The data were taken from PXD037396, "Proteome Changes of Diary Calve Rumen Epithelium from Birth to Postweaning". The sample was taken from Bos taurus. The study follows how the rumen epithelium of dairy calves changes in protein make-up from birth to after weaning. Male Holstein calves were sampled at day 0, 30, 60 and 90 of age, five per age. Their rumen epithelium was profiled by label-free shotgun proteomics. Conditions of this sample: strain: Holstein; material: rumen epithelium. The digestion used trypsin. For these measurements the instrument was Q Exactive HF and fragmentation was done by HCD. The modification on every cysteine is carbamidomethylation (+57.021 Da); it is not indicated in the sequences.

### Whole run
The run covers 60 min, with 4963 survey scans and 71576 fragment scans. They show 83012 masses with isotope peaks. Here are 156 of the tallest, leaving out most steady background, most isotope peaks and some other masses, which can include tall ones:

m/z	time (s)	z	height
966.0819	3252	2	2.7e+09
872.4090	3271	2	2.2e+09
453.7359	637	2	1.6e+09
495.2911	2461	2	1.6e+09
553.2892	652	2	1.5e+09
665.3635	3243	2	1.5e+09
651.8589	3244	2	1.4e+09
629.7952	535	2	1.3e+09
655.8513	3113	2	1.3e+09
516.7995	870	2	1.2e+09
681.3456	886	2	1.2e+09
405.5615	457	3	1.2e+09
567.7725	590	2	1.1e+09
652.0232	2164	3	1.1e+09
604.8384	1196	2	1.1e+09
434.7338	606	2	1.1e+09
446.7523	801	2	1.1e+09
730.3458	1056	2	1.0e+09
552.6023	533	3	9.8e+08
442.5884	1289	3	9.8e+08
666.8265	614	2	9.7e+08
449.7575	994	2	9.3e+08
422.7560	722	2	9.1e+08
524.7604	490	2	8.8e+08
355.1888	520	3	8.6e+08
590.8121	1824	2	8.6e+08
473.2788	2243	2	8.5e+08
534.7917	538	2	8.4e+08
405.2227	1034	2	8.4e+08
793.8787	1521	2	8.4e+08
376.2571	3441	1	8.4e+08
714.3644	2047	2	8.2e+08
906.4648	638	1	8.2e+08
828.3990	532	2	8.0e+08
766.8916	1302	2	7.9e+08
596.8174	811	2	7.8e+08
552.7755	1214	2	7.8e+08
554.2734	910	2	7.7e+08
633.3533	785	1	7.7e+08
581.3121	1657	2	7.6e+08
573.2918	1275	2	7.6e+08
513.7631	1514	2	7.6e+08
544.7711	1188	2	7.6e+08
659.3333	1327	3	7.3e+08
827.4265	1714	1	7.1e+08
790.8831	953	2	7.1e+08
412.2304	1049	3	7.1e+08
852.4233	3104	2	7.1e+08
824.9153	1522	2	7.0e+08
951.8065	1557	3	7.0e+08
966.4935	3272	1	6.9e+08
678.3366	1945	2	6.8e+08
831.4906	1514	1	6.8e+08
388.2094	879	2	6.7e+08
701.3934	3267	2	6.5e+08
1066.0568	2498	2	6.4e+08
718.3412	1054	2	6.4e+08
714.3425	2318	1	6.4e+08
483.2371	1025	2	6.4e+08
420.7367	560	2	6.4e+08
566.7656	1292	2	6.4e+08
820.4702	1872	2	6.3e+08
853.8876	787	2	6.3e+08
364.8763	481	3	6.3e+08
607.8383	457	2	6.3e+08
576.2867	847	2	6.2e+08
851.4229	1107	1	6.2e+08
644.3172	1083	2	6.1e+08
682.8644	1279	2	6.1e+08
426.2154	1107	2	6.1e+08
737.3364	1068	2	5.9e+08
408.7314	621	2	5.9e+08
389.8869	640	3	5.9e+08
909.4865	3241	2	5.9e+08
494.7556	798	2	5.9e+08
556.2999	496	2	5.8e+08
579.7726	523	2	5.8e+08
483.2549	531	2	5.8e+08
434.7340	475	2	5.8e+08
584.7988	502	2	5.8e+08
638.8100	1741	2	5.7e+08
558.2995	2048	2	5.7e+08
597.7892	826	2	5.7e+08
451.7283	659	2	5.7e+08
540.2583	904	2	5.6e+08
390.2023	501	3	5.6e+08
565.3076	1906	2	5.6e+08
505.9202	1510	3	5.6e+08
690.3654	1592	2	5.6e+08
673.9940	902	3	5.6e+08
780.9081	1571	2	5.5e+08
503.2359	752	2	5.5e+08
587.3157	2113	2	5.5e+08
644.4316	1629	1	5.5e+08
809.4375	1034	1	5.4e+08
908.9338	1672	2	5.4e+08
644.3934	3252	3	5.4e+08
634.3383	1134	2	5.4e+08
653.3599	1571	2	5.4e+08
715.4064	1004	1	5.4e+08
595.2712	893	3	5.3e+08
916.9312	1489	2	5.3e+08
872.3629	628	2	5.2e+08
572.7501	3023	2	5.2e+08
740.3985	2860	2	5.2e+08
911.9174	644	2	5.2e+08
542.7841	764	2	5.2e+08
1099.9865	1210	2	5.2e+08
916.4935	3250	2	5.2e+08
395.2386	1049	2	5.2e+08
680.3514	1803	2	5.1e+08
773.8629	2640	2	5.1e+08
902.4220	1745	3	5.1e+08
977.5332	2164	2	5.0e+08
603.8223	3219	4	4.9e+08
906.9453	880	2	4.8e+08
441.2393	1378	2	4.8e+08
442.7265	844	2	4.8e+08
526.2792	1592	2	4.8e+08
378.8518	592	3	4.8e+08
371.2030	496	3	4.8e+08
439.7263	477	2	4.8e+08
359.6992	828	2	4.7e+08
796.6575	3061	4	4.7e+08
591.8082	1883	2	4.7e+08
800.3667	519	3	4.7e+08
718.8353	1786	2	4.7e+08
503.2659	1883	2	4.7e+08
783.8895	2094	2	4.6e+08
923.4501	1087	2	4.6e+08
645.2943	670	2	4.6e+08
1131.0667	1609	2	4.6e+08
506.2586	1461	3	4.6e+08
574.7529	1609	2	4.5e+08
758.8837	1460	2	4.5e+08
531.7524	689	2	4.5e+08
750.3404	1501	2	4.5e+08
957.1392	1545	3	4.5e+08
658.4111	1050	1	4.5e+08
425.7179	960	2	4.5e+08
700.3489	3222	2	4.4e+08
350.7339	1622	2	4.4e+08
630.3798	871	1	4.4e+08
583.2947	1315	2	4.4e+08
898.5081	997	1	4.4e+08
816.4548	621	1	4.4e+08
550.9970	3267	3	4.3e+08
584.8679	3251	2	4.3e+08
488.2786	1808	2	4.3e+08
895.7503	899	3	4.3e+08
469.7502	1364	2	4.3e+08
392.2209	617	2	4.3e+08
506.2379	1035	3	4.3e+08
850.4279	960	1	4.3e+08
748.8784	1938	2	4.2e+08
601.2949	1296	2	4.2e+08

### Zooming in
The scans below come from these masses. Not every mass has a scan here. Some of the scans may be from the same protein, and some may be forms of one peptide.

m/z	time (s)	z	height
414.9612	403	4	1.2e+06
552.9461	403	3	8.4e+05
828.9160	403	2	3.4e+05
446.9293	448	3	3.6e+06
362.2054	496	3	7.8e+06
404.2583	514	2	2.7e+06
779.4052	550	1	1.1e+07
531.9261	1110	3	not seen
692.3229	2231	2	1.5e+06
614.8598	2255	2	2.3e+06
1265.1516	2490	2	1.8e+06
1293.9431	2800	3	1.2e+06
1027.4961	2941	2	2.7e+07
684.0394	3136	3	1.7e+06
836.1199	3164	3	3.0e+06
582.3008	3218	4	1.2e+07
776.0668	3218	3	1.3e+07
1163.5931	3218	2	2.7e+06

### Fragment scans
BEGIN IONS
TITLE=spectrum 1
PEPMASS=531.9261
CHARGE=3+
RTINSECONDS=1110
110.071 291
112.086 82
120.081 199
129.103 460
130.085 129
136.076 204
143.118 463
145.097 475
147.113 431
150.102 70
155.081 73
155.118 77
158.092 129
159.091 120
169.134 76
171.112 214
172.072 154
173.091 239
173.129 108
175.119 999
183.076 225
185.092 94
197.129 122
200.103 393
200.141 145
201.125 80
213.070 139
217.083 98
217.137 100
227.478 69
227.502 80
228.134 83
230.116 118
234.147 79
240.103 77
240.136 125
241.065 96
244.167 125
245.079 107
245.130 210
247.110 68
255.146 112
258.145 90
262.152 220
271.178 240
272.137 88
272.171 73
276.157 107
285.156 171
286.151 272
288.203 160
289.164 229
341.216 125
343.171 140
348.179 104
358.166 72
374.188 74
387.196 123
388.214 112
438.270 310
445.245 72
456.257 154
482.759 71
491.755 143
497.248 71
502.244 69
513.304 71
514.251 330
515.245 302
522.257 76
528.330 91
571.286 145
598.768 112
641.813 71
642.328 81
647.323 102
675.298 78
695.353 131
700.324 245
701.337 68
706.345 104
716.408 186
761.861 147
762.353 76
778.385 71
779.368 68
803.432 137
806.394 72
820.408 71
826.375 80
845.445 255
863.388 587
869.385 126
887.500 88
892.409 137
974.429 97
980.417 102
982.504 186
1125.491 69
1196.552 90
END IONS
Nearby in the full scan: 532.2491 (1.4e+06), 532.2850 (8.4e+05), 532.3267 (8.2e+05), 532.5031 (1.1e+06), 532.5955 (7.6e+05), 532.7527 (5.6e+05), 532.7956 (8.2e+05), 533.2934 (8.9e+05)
ID: IGNLAQQGHYDSYK (confident)
Source protein: Paired box protein Pax-9 (PAX9, F1MFP5)
What each peak is: 143.118 -> a2+; 129.103 -> y1-H2O+; 147.113 -> y1+; 110.071 -> Imm-H; 171.112 -> b2+; 136.076 -> Imm-Y; 285.156 -> b3+; 130.085 -> y1-NH3+; 869.385 -> y7+; 598.768 -> y10++; 980.417 -> y8-NH3+; 1196.552 -> y10+; 675.298 -> y5+; 1125.491 -> y9+
Another precursor seems to contribute: TAGIDEQENWHEGKENIR, 4+, precursor 532.25. Ions: 173.091 -> b2+; 175.119 -> y1+; 230.116 -> b3+; 288.203 -> y2+; 716.408 -> y6+; 845.445 -> y7+; 982.504 -> y8+

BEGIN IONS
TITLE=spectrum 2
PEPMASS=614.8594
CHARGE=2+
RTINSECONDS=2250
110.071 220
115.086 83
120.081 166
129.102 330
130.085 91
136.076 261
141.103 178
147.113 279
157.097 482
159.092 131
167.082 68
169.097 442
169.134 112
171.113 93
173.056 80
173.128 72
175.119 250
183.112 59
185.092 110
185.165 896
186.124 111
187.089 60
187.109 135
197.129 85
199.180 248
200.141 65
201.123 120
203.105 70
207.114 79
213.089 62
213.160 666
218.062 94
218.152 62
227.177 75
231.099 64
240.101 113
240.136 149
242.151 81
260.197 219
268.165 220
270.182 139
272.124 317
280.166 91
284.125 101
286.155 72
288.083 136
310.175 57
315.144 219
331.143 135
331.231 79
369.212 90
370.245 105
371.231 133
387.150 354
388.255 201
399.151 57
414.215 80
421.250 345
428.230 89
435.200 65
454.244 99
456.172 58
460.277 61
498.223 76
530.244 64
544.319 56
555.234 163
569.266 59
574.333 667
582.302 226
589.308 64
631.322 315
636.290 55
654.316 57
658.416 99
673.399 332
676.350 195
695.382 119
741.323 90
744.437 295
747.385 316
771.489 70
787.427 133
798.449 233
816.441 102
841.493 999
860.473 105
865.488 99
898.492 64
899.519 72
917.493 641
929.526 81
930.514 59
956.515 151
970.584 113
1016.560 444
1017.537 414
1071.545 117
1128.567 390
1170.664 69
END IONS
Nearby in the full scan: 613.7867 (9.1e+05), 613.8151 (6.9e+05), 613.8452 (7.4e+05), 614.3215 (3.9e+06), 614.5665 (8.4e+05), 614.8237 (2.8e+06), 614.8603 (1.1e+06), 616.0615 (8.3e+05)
ID: VLVGLASEELAK (confident)
Source protein: Extended synaptotagmin-2 (ESYT2, A0A3Q1M4B7)
What each peak is: 185.165 -> a2+; 213.160 -> b2+; 917.493 -> y9+; 1016.560 -> y10+; 129.102 -> y1-H2O+; 747.385 -> y7+; 147.113 -> y1+; 676.350 -> y6+; 270.182 -> internal LVG; 201.123 -> y2-NH3+; 860.473 -> y8+; 130.085 -> y1-NH3+; 242.151 -> internal GLA; 331.231 -> y3+; 200.141 -> y2-H2O+; 898.492 -> b9+; 589.308 -> y5+; 218.152 -> y2+; 460.277 -> y4+
Another precursor seems to contribute: VGDDPAVWQLK, 2+, precursor 614.32. Ions: 157.097 -> b2+; 260.197 -> y2+; 272.124 -> b3+; 387.150 -> b4+; 388.255 -> y3+; 574.333 -> y4+; 673.399 -> y5+; 744.437 -> y6+; 841.493 -> y7+; 956.515 -> y8+; 1071.545 -> y9+; 1128.567 -> y10+

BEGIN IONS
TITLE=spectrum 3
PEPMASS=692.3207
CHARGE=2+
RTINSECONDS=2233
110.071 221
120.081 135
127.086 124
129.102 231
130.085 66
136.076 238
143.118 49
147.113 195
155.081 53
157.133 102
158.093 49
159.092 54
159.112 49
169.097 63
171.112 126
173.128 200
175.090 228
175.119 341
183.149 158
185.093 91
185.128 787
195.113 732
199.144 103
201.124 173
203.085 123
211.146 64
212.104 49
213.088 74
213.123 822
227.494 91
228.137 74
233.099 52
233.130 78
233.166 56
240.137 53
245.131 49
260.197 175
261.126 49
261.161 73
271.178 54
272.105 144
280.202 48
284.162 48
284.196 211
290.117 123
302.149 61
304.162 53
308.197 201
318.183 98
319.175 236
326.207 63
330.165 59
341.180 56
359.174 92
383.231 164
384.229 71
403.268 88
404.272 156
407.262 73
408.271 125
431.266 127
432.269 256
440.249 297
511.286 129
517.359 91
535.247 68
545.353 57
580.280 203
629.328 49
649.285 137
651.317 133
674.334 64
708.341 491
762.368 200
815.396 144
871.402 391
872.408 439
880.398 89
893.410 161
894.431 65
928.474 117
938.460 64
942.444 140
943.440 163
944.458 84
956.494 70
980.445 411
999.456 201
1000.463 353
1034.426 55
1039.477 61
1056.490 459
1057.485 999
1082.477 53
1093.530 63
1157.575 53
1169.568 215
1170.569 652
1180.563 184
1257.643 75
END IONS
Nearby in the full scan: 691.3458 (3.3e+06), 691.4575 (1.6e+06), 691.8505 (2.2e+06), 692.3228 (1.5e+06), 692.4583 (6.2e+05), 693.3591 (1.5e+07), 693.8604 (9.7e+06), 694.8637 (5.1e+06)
ID: AMSLSMLNTDGSR with an M+1 precursor (confident)
Source protein: Kinesin light chain 3 (KLC3, Q2TBQ9)
What each peak is: 980.445 -> y9+; 175.119 -> y1+; 319.175 -> y3+; 175.090 -> a2+; 762.368 -> y7+; 1180.563 -> y11+; 893.410 -> y8+; 272.105 -> b3-H2O+; 649.285 -> y6+; 290.117 -> b3+; 203.085 -> b2+; 535.247 -> y5+; 1093.530 -> y10+; 302.149 -> y3-NH3+; 158.093 -> y1-NH3+

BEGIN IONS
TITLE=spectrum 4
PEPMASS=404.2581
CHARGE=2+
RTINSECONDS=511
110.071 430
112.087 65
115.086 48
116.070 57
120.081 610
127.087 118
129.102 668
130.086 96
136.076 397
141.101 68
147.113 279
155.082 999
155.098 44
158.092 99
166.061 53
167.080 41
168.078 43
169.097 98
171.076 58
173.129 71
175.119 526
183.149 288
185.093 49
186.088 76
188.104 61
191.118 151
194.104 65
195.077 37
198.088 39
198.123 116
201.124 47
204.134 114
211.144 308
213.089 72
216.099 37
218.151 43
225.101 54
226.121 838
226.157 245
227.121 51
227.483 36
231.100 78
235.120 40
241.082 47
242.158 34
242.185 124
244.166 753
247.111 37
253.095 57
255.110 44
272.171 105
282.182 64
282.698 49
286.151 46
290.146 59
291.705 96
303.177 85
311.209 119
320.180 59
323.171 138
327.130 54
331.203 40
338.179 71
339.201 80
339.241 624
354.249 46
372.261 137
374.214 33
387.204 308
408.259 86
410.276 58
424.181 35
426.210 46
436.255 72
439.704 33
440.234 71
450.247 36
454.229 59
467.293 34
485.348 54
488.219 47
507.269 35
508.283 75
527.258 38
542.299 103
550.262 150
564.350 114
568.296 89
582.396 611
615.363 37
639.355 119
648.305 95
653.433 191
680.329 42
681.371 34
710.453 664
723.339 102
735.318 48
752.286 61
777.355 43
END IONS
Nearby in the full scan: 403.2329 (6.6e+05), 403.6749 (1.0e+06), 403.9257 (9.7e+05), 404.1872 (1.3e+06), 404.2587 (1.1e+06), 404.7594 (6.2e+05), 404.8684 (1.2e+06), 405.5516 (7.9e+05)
ID: PGAPLKPK (probable)
What each peak is: 155.082 -> b2+; 226.121 -> b3+; 244.166 -> y2+; 129.102 -> y1-H2O+; 710.453 -> y7+; 339.241 -> internal PLK; 582.396 -> y5+; 147.113 -> y1+; 226.157 -> y2-H2O+; 653.433 -> y6+; 323.171 -> b4+; 372.261 -> y3+; 127.087 -> a2+; 198.123 -> a3+; 564.350 -> b6+; 130.086 -> y1-NH3+; 291.705 -> y5++; 408.259 -> a5+; 339.201 -> internal GAPL; 436.255 -> b5+; 282.182 -> internal APL; 410.276 -> internal APLK; 485.348 -> y4+; 227.121 -> b3+ isotope; 354.249 -> y3-H2O+; 331.203 -> b7++

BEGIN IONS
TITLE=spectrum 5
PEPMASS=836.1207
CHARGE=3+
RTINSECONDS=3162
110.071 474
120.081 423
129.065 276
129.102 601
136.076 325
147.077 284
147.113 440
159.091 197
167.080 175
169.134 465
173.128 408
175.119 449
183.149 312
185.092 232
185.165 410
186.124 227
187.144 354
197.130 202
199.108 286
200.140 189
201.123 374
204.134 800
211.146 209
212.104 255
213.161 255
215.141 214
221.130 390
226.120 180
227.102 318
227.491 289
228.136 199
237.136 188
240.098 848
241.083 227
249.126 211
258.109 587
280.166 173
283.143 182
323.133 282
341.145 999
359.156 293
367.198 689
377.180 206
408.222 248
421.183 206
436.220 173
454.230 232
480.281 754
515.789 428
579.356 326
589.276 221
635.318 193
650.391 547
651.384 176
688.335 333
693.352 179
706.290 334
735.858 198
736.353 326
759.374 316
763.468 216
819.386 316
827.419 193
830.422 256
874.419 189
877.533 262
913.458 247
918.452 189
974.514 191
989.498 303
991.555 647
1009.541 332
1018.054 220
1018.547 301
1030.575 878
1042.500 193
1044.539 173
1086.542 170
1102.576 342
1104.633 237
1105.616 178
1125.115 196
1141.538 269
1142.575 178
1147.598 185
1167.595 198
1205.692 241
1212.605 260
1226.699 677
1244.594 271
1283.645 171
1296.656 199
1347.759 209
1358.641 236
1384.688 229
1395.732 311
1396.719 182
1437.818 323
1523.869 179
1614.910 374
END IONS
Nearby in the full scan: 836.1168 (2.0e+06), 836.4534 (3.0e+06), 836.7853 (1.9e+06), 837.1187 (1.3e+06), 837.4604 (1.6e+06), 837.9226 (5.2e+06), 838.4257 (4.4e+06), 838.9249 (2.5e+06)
ID: EQTLGPEHPAVAATLNNLAVLYGK (confident)
Source protein: Kinesin light chain 3 (KLC3, Q2TBQ9)
What each peak is: 341.145 -> b3-H2O+; 240.098 -> b2-H2O+; 204.134 -> y2+; 480.281 -> y4+; 367.198 -> y3+; 991.555 -> y9+; 129.102 -> y1-H2O+; 258.109 -> b2+; 650.391 -> y6+; 110.071 -> Imm-H; 147.113 -> y1+; 1614.910 -> y16+; 1009.541 -> y20-NH3++; 579.356 -> y5+; 136.076 -> Imm-Y; 359.156 -> b3+; 1212.605 -> b12-H2O+; 1205.692 -> y11+; 1104.633 -> y10+; 454.230 -> b4-H2O+; 1384.688 -> b14-H2O+; 241.083 -> b2-NH3+; 186.124 -> y2-H2O+; 1018.054 -> y20++; 763.468 -> y7+; 1347.759 -> y13+; 421.183 -> internal GPEH; 1125.115 -> y22++; 1042.500 -> b10-H2O+; 974.514 -> y9-NH3+; 874.419 -> b8-H2O+; 1283.645 -> b13-H2O+

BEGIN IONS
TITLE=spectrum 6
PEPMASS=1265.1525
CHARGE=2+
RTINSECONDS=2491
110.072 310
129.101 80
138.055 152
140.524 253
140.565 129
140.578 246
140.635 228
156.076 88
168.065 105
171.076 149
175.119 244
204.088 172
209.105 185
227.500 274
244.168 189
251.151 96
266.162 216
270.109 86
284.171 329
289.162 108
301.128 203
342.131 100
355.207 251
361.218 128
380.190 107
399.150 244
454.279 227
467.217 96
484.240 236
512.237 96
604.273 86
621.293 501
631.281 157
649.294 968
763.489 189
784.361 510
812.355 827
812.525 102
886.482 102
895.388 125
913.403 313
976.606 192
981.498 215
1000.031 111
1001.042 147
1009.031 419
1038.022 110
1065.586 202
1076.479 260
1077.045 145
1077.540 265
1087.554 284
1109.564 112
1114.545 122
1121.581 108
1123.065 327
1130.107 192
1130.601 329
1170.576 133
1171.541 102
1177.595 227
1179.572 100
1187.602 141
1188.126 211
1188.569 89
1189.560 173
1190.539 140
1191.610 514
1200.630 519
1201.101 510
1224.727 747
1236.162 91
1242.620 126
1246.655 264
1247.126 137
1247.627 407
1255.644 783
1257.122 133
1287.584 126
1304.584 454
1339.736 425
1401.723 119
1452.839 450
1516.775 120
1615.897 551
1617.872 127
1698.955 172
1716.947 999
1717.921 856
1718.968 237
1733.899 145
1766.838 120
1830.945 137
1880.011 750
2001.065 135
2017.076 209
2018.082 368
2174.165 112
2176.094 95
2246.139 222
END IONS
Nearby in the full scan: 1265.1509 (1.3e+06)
ID: GPDELHYTYLDTFGRPVIVAHK with an M+1 precursor (confident)
Source protein: Dolichyl-diphosphooligosaccharide--protein glycosyltransferase subunit 1 (RPN1, A0AAA9TFB6)
What each peak is: 1716.947 -> y15+; 649.294 -> b6+; 812.355 -> b7+; 1255.644 -> p-H2O++; 1880.011 -> y16+; 1224.727 -> y11+; 1615.897 -> y14+; 1191.610 -> b21++; 784.361 -> a7+; 1304.584 -> b11+; 1452.839 -> y13+; 1339.736 -> y12+; 1009.031 -> y17++; 2018.082 -> y17+ isotope; 1130.601 -> y19++ isotope; 284.171 -> y2+; 1123.065 -> b20++; 913.403 -> b8+; 110.072 -> Imm-H; 1087.554 -> b19++; 1076.479 -> b9+; 355.207 -> y3+; 399.150 -> b4+; 484.240 -> a5+; 454.279 -> y4+; 266.162 -> y2-H2O+; 2017.076 -> y17+; 301.128 -> internal HY; 1065.586 -> y18++; 976.606 -> y9+; 1130.107 -> y19++; 763.489 -> y7+; 209.105 -> internal AH; 1189.560 -> b10+; 1698.955 -> y15-H2O+; 631.281 -> b6-H2O+; 1187.602 -> y20++; 895.388 -> b8-H2O+; 1114.545 -> b20-NH3++; 1000.031 -> y17-H2O++; 1038.022 -> b18++; 1121.581 -> y19-NH3++; 1171.541 -> b10-H2O+; 342.131 -> internal PDE; 512.237 -> b5+; 251.151 -> internal LH; 1236.162 -> y21++; 270.109 -> b3+; 129.101 -> y1-H2O+

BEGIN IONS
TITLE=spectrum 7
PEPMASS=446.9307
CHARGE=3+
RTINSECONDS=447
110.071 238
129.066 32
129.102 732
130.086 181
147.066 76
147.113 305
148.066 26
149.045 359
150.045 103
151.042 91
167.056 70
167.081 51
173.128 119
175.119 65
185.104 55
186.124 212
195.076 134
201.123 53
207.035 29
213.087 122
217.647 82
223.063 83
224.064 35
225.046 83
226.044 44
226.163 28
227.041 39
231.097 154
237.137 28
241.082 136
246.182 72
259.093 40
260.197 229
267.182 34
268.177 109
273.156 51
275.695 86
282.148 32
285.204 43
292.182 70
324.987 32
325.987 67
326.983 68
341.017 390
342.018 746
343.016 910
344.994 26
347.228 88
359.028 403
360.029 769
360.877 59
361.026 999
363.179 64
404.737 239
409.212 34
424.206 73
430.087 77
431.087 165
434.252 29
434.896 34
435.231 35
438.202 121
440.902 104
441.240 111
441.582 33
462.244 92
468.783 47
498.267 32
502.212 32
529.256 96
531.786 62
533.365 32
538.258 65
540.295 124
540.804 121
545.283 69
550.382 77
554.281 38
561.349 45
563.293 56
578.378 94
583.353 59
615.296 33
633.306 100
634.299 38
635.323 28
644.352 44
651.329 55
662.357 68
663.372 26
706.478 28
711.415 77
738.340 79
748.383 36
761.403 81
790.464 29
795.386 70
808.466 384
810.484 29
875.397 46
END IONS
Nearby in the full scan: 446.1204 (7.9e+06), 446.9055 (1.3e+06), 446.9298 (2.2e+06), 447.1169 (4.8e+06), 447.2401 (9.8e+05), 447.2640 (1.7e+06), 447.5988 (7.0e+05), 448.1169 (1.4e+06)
ID: KRPPVKEEDLK (probable)
Source protein: Musculoskeletal embryonic nuclear protein 1 (MUSTN1, Q32KU9)
What each peak is: 129.102 -> y1-H2O+; 147.113 -> y1+; 260.197 -> y2+; 130.086 -> y1-NH3+; 540.295 -> b9++; 268.177 -> b2-NH3+; 633.306 -> y5+; 578.378 -> b5+; 761.403 -> y6+; 550.382 -> a5+; 531.786 -> b9-NH3++; 561.349 -> b5-NH3+; 285.204 -> b2+; 615.296 -> y5-H2O+; 706.478 -> b6+
Another precursor seems to contribute: EESGKPGAHVTVK, 3+, precursor 446.91. Ions: 246.182 -> y2+; 259.093 -> b2+; 347.228 -> y3+; 583.353 -> y5+; 711.415 -> y7+; 808.466 -> y8+

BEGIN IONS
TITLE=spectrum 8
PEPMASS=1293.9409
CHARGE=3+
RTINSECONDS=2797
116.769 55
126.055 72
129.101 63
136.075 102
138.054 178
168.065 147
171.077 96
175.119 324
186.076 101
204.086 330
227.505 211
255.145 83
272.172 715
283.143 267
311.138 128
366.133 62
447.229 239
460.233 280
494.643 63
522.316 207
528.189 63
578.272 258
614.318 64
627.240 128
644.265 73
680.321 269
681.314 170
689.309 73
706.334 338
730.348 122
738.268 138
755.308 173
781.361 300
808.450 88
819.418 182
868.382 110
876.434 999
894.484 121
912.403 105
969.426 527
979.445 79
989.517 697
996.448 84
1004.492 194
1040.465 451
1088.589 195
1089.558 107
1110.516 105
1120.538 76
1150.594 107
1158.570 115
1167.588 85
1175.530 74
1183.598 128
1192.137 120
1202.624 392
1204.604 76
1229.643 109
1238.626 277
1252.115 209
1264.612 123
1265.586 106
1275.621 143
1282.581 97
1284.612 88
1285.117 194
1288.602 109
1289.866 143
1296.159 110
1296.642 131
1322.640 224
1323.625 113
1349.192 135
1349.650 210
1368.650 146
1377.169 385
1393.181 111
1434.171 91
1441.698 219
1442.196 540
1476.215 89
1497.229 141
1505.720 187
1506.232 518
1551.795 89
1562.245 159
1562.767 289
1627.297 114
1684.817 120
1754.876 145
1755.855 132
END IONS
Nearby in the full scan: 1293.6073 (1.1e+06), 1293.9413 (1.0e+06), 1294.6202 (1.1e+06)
ID: YFSDNQLQEGKN(deam)VIGLQMGTNRGASQAGMTGYGMPR with an M+2 precursor (possible) or YFSDNQLQEGKNVIGLQMGTN(deam)RGASQAGMTGYGMPR with an M+2 precursor (unlikely) or YFSDNQLQEGKNVIGLQMGTNRGASQ(deam)AGMTGYGMPR with an M+2 precursor (unlikely) or YFSDNQLQEGKNVIGLQ(deam)MGTNRGASQAGMTGYGMPR with an M+2 precursor (unlikely)
Source protein: Transgelin-2 (TAGLN2, Q5E9F5)
What each peak is for the leading candidate: 272.172 -> y2+; 1442.196 -> y28++ isotope; 969.426 -> y9+; 1506.232 -> y29++ isotope; 1040.465 -> y10+; 1377.169 -> y27++; 175.119 -> y1+; 781.361 -> y7+; 460.233 -> y4+; 680.321 -> y6+; 283.143 -> a2+; 1441.698 -> y28++; 1285.117 -> y25++ isotope; 1505.720 -> y29++; 755.308 -> b6+; 1562.245 -> y30++; 1368.650 -> y27-NH3++; 1275.621 -> y25-H2O++; 1497.229 -> y29-NH3++; 738.268 -> b6-NH3+; 311.138 -> b2+; 627.240 -> b5+; 868.382 -> b7+; 912.403 -> y8+; 136.075 -> Imm-Y; 1284.612 -> y25++; 996.448 -> b8+; 255.145 -> y2-NH3+

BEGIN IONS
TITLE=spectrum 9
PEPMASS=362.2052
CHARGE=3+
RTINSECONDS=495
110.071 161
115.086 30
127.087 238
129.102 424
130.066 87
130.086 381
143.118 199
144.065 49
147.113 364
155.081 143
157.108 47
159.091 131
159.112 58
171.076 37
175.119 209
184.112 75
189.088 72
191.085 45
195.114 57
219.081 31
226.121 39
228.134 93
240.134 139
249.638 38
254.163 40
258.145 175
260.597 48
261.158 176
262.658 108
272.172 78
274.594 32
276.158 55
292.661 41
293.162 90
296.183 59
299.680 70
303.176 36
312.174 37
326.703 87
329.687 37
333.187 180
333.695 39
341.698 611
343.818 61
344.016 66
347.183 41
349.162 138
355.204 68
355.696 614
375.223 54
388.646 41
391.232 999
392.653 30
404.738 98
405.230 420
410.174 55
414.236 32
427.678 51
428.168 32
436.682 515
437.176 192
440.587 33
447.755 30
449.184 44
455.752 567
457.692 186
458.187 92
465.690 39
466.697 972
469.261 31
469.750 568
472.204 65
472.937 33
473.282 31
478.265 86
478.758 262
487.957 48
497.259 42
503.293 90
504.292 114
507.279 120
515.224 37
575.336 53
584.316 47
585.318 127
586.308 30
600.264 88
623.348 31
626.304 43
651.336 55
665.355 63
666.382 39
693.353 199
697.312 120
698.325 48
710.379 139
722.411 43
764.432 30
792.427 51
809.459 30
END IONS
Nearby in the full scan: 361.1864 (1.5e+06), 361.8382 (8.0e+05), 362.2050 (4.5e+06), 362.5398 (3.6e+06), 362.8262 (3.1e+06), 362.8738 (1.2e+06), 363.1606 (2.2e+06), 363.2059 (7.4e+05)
ID: RRPGGWVEK (confident)
Source protein: Sodium/potassium-transporting ATPase subunit alpha-1 (ATP1A1, Q08DA1)
What each peak is: 355.696 -> b6++; 469.750 -> b8++; 455.752 -> y8-H2O++; 129.102 -> y1-H2O+; 405.230 -> b7++; 130.086 -> y1-NH3+; 147.113 -> y1+; 693.353 -> b6-NH3+; 258.145 -> y2-H2O+; 710.379 -> b6+; 159.091 -> Imm-W; 507.279 -> b5-NH3+; 262.658 -> b5++; 130.066 -> y2-NH3++; 296.183 -> b2-NH3+; 276.158 -> y2+; 375.223 -> y3+; 792.427 -> b7-NH3+; 157.108 -> b2++; 347.183 -> b6-NH3++; 809.459 -> b7+

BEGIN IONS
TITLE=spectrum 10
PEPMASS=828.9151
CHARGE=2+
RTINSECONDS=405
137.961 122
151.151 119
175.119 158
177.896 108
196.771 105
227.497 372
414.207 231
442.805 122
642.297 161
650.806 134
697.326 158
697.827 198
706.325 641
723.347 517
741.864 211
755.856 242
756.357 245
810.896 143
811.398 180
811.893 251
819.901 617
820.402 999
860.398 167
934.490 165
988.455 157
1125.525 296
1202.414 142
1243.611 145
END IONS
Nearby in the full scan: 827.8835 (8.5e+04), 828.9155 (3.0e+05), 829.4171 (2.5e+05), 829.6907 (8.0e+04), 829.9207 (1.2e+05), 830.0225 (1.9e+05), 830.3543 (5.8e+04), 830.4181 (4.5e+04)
ID: QERPPDHQHSAQVK (confident)
Source protein: Extended synaptotagmin-2 (ESYT2, A0A3Q1M4B7)
What each peak is: 820.402 -> p-NH3++; 706.325 -> b12++; 819.901 -> p-H2O++; 723.347 -> b6+; 1125.525 -> b9+; 756.357 -> y13-NH3++; 755.856 -> b13++; 414.207 -> b3+; 697.827 -> b12-H2O++ isotope; 860.398 -> b7+; 934.490 -> y8+; 642.297 -> b11++; 697.326 -> b12-H2O++; 988.455 -> b8+; 1243.611 -> y11+

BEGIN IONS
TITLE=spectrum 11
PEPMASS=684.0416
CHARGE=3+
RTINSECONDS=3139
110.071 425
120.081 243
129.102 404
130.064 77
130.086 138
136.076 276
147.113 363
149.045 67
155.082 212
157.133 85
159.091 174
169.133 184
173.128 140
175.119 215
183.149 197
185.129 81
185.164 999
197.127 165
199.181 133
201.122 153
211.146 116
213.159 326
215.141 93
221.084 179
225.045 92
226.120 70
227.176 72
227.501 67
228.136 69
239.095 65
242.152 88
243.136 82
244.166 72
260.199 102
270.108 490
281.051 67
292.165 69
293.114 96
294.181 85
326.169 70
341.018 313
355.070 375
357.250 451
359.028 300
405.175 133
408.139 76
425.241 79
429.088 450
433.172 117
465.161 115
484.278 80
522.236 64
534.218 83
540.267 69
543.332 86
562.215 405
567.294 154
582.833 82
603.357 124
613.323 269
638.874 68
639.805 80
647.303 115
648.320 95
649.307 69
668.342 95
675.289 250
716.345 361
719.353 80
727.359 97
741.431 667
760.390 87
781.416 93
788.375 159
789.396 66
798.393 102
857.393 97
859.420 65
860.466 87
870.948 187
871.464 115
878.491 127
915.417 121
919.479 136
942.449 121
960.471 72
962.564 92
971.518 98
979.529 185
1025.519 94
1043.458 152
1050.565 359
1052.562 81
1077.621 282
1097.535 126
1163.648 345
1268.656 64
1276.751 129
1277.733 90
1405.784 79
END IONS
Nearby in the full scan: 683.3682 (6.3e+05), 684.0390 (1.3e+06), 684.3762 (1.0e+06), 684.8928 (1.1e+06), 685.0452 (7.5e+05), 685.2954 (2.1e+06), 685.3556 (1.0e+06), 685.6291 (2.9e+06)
ID: VLPGDYEILATHPTWPLK (confident)
Source protein: Uncharacterized protein (LOC515570, F1MF76)
What each peak is: 185.164 -> a2+; 741.431 -> y6+; 270.108 -> internal PGD; 357.250 -> y3+; 110.071 -> Imm-H; 562.215 -> internal PGDYE; 129.102 -> y1-H2O+; 147.113 -> y1+; 1050.565 -> y9+; 1163.648 -> y10+; 213.159 -> b2+; 136.076 -> Imm-Y; 613.323 -> y16+++; 870.948 -> y15++; 979.529 -> y8+; 159.091 -> Imm-W; 130.086 -> y1-NH3+; 919.479 -> y16++; 1276.751 -> y11+; 878.491 -> y7+; 433.172 -> internal PGDY; 465.161 -> internal GDYE; 260.199 -> y2+; 860.466 -> y7-H2O+; 543.332 -> y4+; 1405.784 -> y12+; 408.139 -> internal DYE; 638.874 -> y11++

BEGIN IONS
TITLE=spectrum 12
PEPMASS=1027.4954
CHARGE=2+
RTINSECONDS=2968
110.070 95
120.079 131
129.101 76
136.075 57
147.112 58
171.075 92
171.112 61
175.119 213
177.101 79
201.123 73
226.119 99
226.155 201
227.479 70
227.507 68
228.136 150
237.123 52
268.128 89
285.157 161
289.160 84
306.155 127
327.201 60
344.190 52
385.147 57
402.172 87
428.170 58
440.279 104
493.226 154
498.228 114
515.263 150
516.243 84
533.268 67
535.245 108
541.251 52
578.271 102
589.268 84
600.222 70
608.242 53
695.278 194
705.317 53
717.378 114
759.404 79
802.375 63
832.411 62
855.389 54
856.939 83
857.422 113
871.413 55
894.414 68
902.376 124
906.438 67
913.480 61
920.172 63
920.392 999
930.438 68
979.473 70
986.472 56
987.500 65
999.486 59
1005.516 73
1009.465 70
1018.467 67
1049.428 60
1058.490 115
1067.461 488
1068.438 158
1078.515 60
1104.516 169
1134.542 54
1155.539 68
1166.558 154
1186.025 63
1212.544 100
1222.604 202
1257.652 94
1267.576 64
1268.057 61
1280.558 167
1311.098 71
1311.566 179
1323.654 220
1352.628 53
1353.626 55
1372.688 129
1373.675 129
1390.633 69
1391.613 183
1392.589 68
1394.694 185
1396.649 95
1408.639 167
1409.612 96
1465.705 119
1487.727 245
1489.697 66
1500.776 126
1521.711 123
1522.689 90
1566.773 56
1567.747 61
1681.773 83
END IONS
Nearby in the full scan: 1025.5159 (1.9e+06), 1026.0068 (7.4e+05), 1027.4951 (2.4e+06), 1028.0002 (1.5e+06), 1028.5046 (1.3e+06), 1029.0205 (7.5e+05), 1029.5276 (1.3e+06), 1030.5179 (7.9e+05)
ID: IGNFTIQNVFPQSDGDSSK (confident)
Source protein: Heat shock 70 kDa protein 4L (HSPA4L, A0A3Q1M7L5)
What each peak is: 920.392 -> y9+; 1067.461 -> y10+; 695.278 -> y7+; 1391.613 -> y13-NH3+; 1280.558 -> y12+; 1408.639 -> y13+; 285.157 -> b3+; 493.226 -> y5+; 515.263 -> b5-H2O+; 120.079 -> Imm-F; 902.376 -> y9-H2O+; 1521.711 -> y14+; 268.128 -> b3-NH3+; 516.243 -> b5-NH3+; 129.101 -> y1-H2O+; 600.222 -> internal PQSDGD; 1390.633 -> y13-H2O+; 1018.467 -> p-H2O++; 533.268 -> b5+; 171.112 -> b2+; 1049.428 -> y10-H2O+; 147.112 -> y1+; 871.413 -> b8-NH3+; 608.242 -> y6+

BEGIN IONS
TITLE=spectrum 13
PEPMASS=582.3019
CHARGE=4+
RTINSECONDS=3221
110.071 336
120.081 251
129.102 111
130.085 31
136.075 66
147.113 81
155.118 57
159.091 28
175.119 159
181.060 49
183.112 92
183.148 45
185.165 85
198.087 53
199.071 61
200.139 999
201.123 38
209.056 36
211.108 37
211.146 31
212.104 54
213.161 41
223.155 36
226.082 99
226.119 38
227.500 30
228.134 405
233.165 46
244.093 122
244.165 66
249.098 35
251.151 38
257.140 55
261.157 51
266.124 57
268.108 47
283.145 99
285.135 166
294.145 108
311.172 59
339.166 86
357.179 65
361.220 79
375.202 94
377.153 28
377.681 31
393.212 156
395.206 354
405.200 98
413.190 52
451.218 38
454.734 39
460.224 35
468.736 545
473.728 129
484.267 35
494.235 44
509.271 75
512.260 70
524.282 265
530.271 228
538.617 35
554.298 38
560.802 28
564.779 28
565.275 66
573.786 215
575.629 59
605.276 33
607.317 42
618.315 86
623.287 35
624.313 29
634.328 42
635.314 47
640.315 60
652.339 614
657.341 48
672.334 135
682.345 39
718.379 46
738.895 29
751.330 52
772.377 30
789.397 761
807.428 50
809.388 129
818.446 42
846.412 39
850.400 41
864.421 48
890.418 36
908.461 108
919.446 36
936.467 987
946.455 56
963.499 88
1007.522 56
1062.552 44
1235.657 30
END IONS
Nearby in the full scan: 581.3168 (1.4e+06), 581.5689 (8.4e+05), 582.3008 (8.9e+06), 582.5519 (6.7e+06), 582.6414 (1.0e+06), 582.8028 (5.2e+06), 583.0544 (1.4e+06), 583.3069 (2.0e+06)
ID: ENLVEQHIQDIVVHYTFNK (confident)
Source protein: Dolichyl-diphosphooligosaccharide--protein glycosyltransferase subunit 1 (RPN1, A0AAA9TFB6)
What each peak is: 110.071 -> Imm-H; 120.081 -> Imm-F; 672.334 -> y5+; 473.728 -> b8-NH3++; 809.388 -> y6+; 244.093 -> b2+; 129.102 -> y1-H2O+; 908.461 -> y7+; 226.082 -> b2-H2O+; 405.200 -> y6++; 963.499 -> b8+; 339.166 -> b3-H2O+; 618.315 -> y10++; 147.113 -> y1+; 509.271 -> y4+; 136.075 -> Imm-Y; 357.179 -> b3+; 640.315 -> b16+++; 946.455 -> b8-NH3+; 1007.522 -> y8+; 261.157 -> y2+; 807.428 -> y13++; 657.341 -> y16+++; 494.235 -> internal VEQH; 850.400 -> b7+; 682.345 -> y11++; 454.734 -> y7++; 538.617 -> y13+++; 130.085 -> y1-NH3+; 1235.657 -> y10+; 624.313 -> y15+++; 738.895 -> y12++; 560.802 -> y9++

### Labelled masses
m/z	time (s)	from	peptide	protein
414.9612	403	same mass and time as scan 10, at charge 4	QERPPDHQHSAQVK	ESYT2
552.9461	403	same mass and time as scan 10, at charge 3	QERPPDHQHSAQVK	ESYT2
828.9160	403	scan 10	QERPPDHQHSAQVK	ESYT2
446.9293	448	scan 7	KRPPVKEEDLK	MUSTN1
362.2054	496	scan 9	RRPGGWVEK	ATP1A1
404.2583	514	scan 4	PGAPLKPK	-
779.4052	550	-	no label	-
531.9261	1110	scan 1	IGNLAQQGHYDSYK	PAX9
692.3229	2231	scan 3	AMSLSMLNTDGSR with an M+1 precursor	KLC3
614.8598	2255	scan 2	VLVGLASEELAK	ESYT2
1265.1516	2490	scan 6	GPDELHYTYLDTFGRPVIVAHK with an M+1 precursor	RPN1
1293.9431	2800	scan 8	YFSDNQLQEGKN(deam)VIGLQMGTNRGASQAGMTGYGMPR with an M+2 precursor (uncertain)	TAGLN2
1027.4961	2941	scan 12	IGNFTIQNVFPQSDGDSSK	HSPA4L
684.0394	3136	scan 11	VLPGDYEILATHPTWPLK	Uncharacterized protein (F1MF76)
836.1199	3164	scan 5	EQTLGPEHPAVAATLNNLAVLYGK	KLC3
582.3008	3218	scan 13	ENLVEQHIQDIVVHYTFNK	RPN1
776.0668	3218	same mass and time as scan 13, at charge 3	ENLVEQHIQDIVVHYTFNK	RPN1
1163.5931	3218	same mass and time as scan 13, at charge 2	ENLVEQHIQDIVVHYTFNK	RPN1

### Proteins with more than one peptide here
- Scans 2 and 10: 2 peptides of Extended synaptotagmin-2 (ESYT2, A0A3Q1M4B7). These scans cover residues 633-646 and 868-879 of its 898 residues.
- Scans 3 and 5: 2 peptides of Kinesin light chain 3 (KLC3, Q2TBQ9). These scans cover residues 280-303 and 465-477 of its 505 residues.
- Scans 6 and 13: 2 peptides of Dolichyl-diphosphooligosaccharide--protein glycosyltransferase subunit 1 (RPN1, A0AAA9TFB6). These scans cover residues 487-527 of its 702 residues.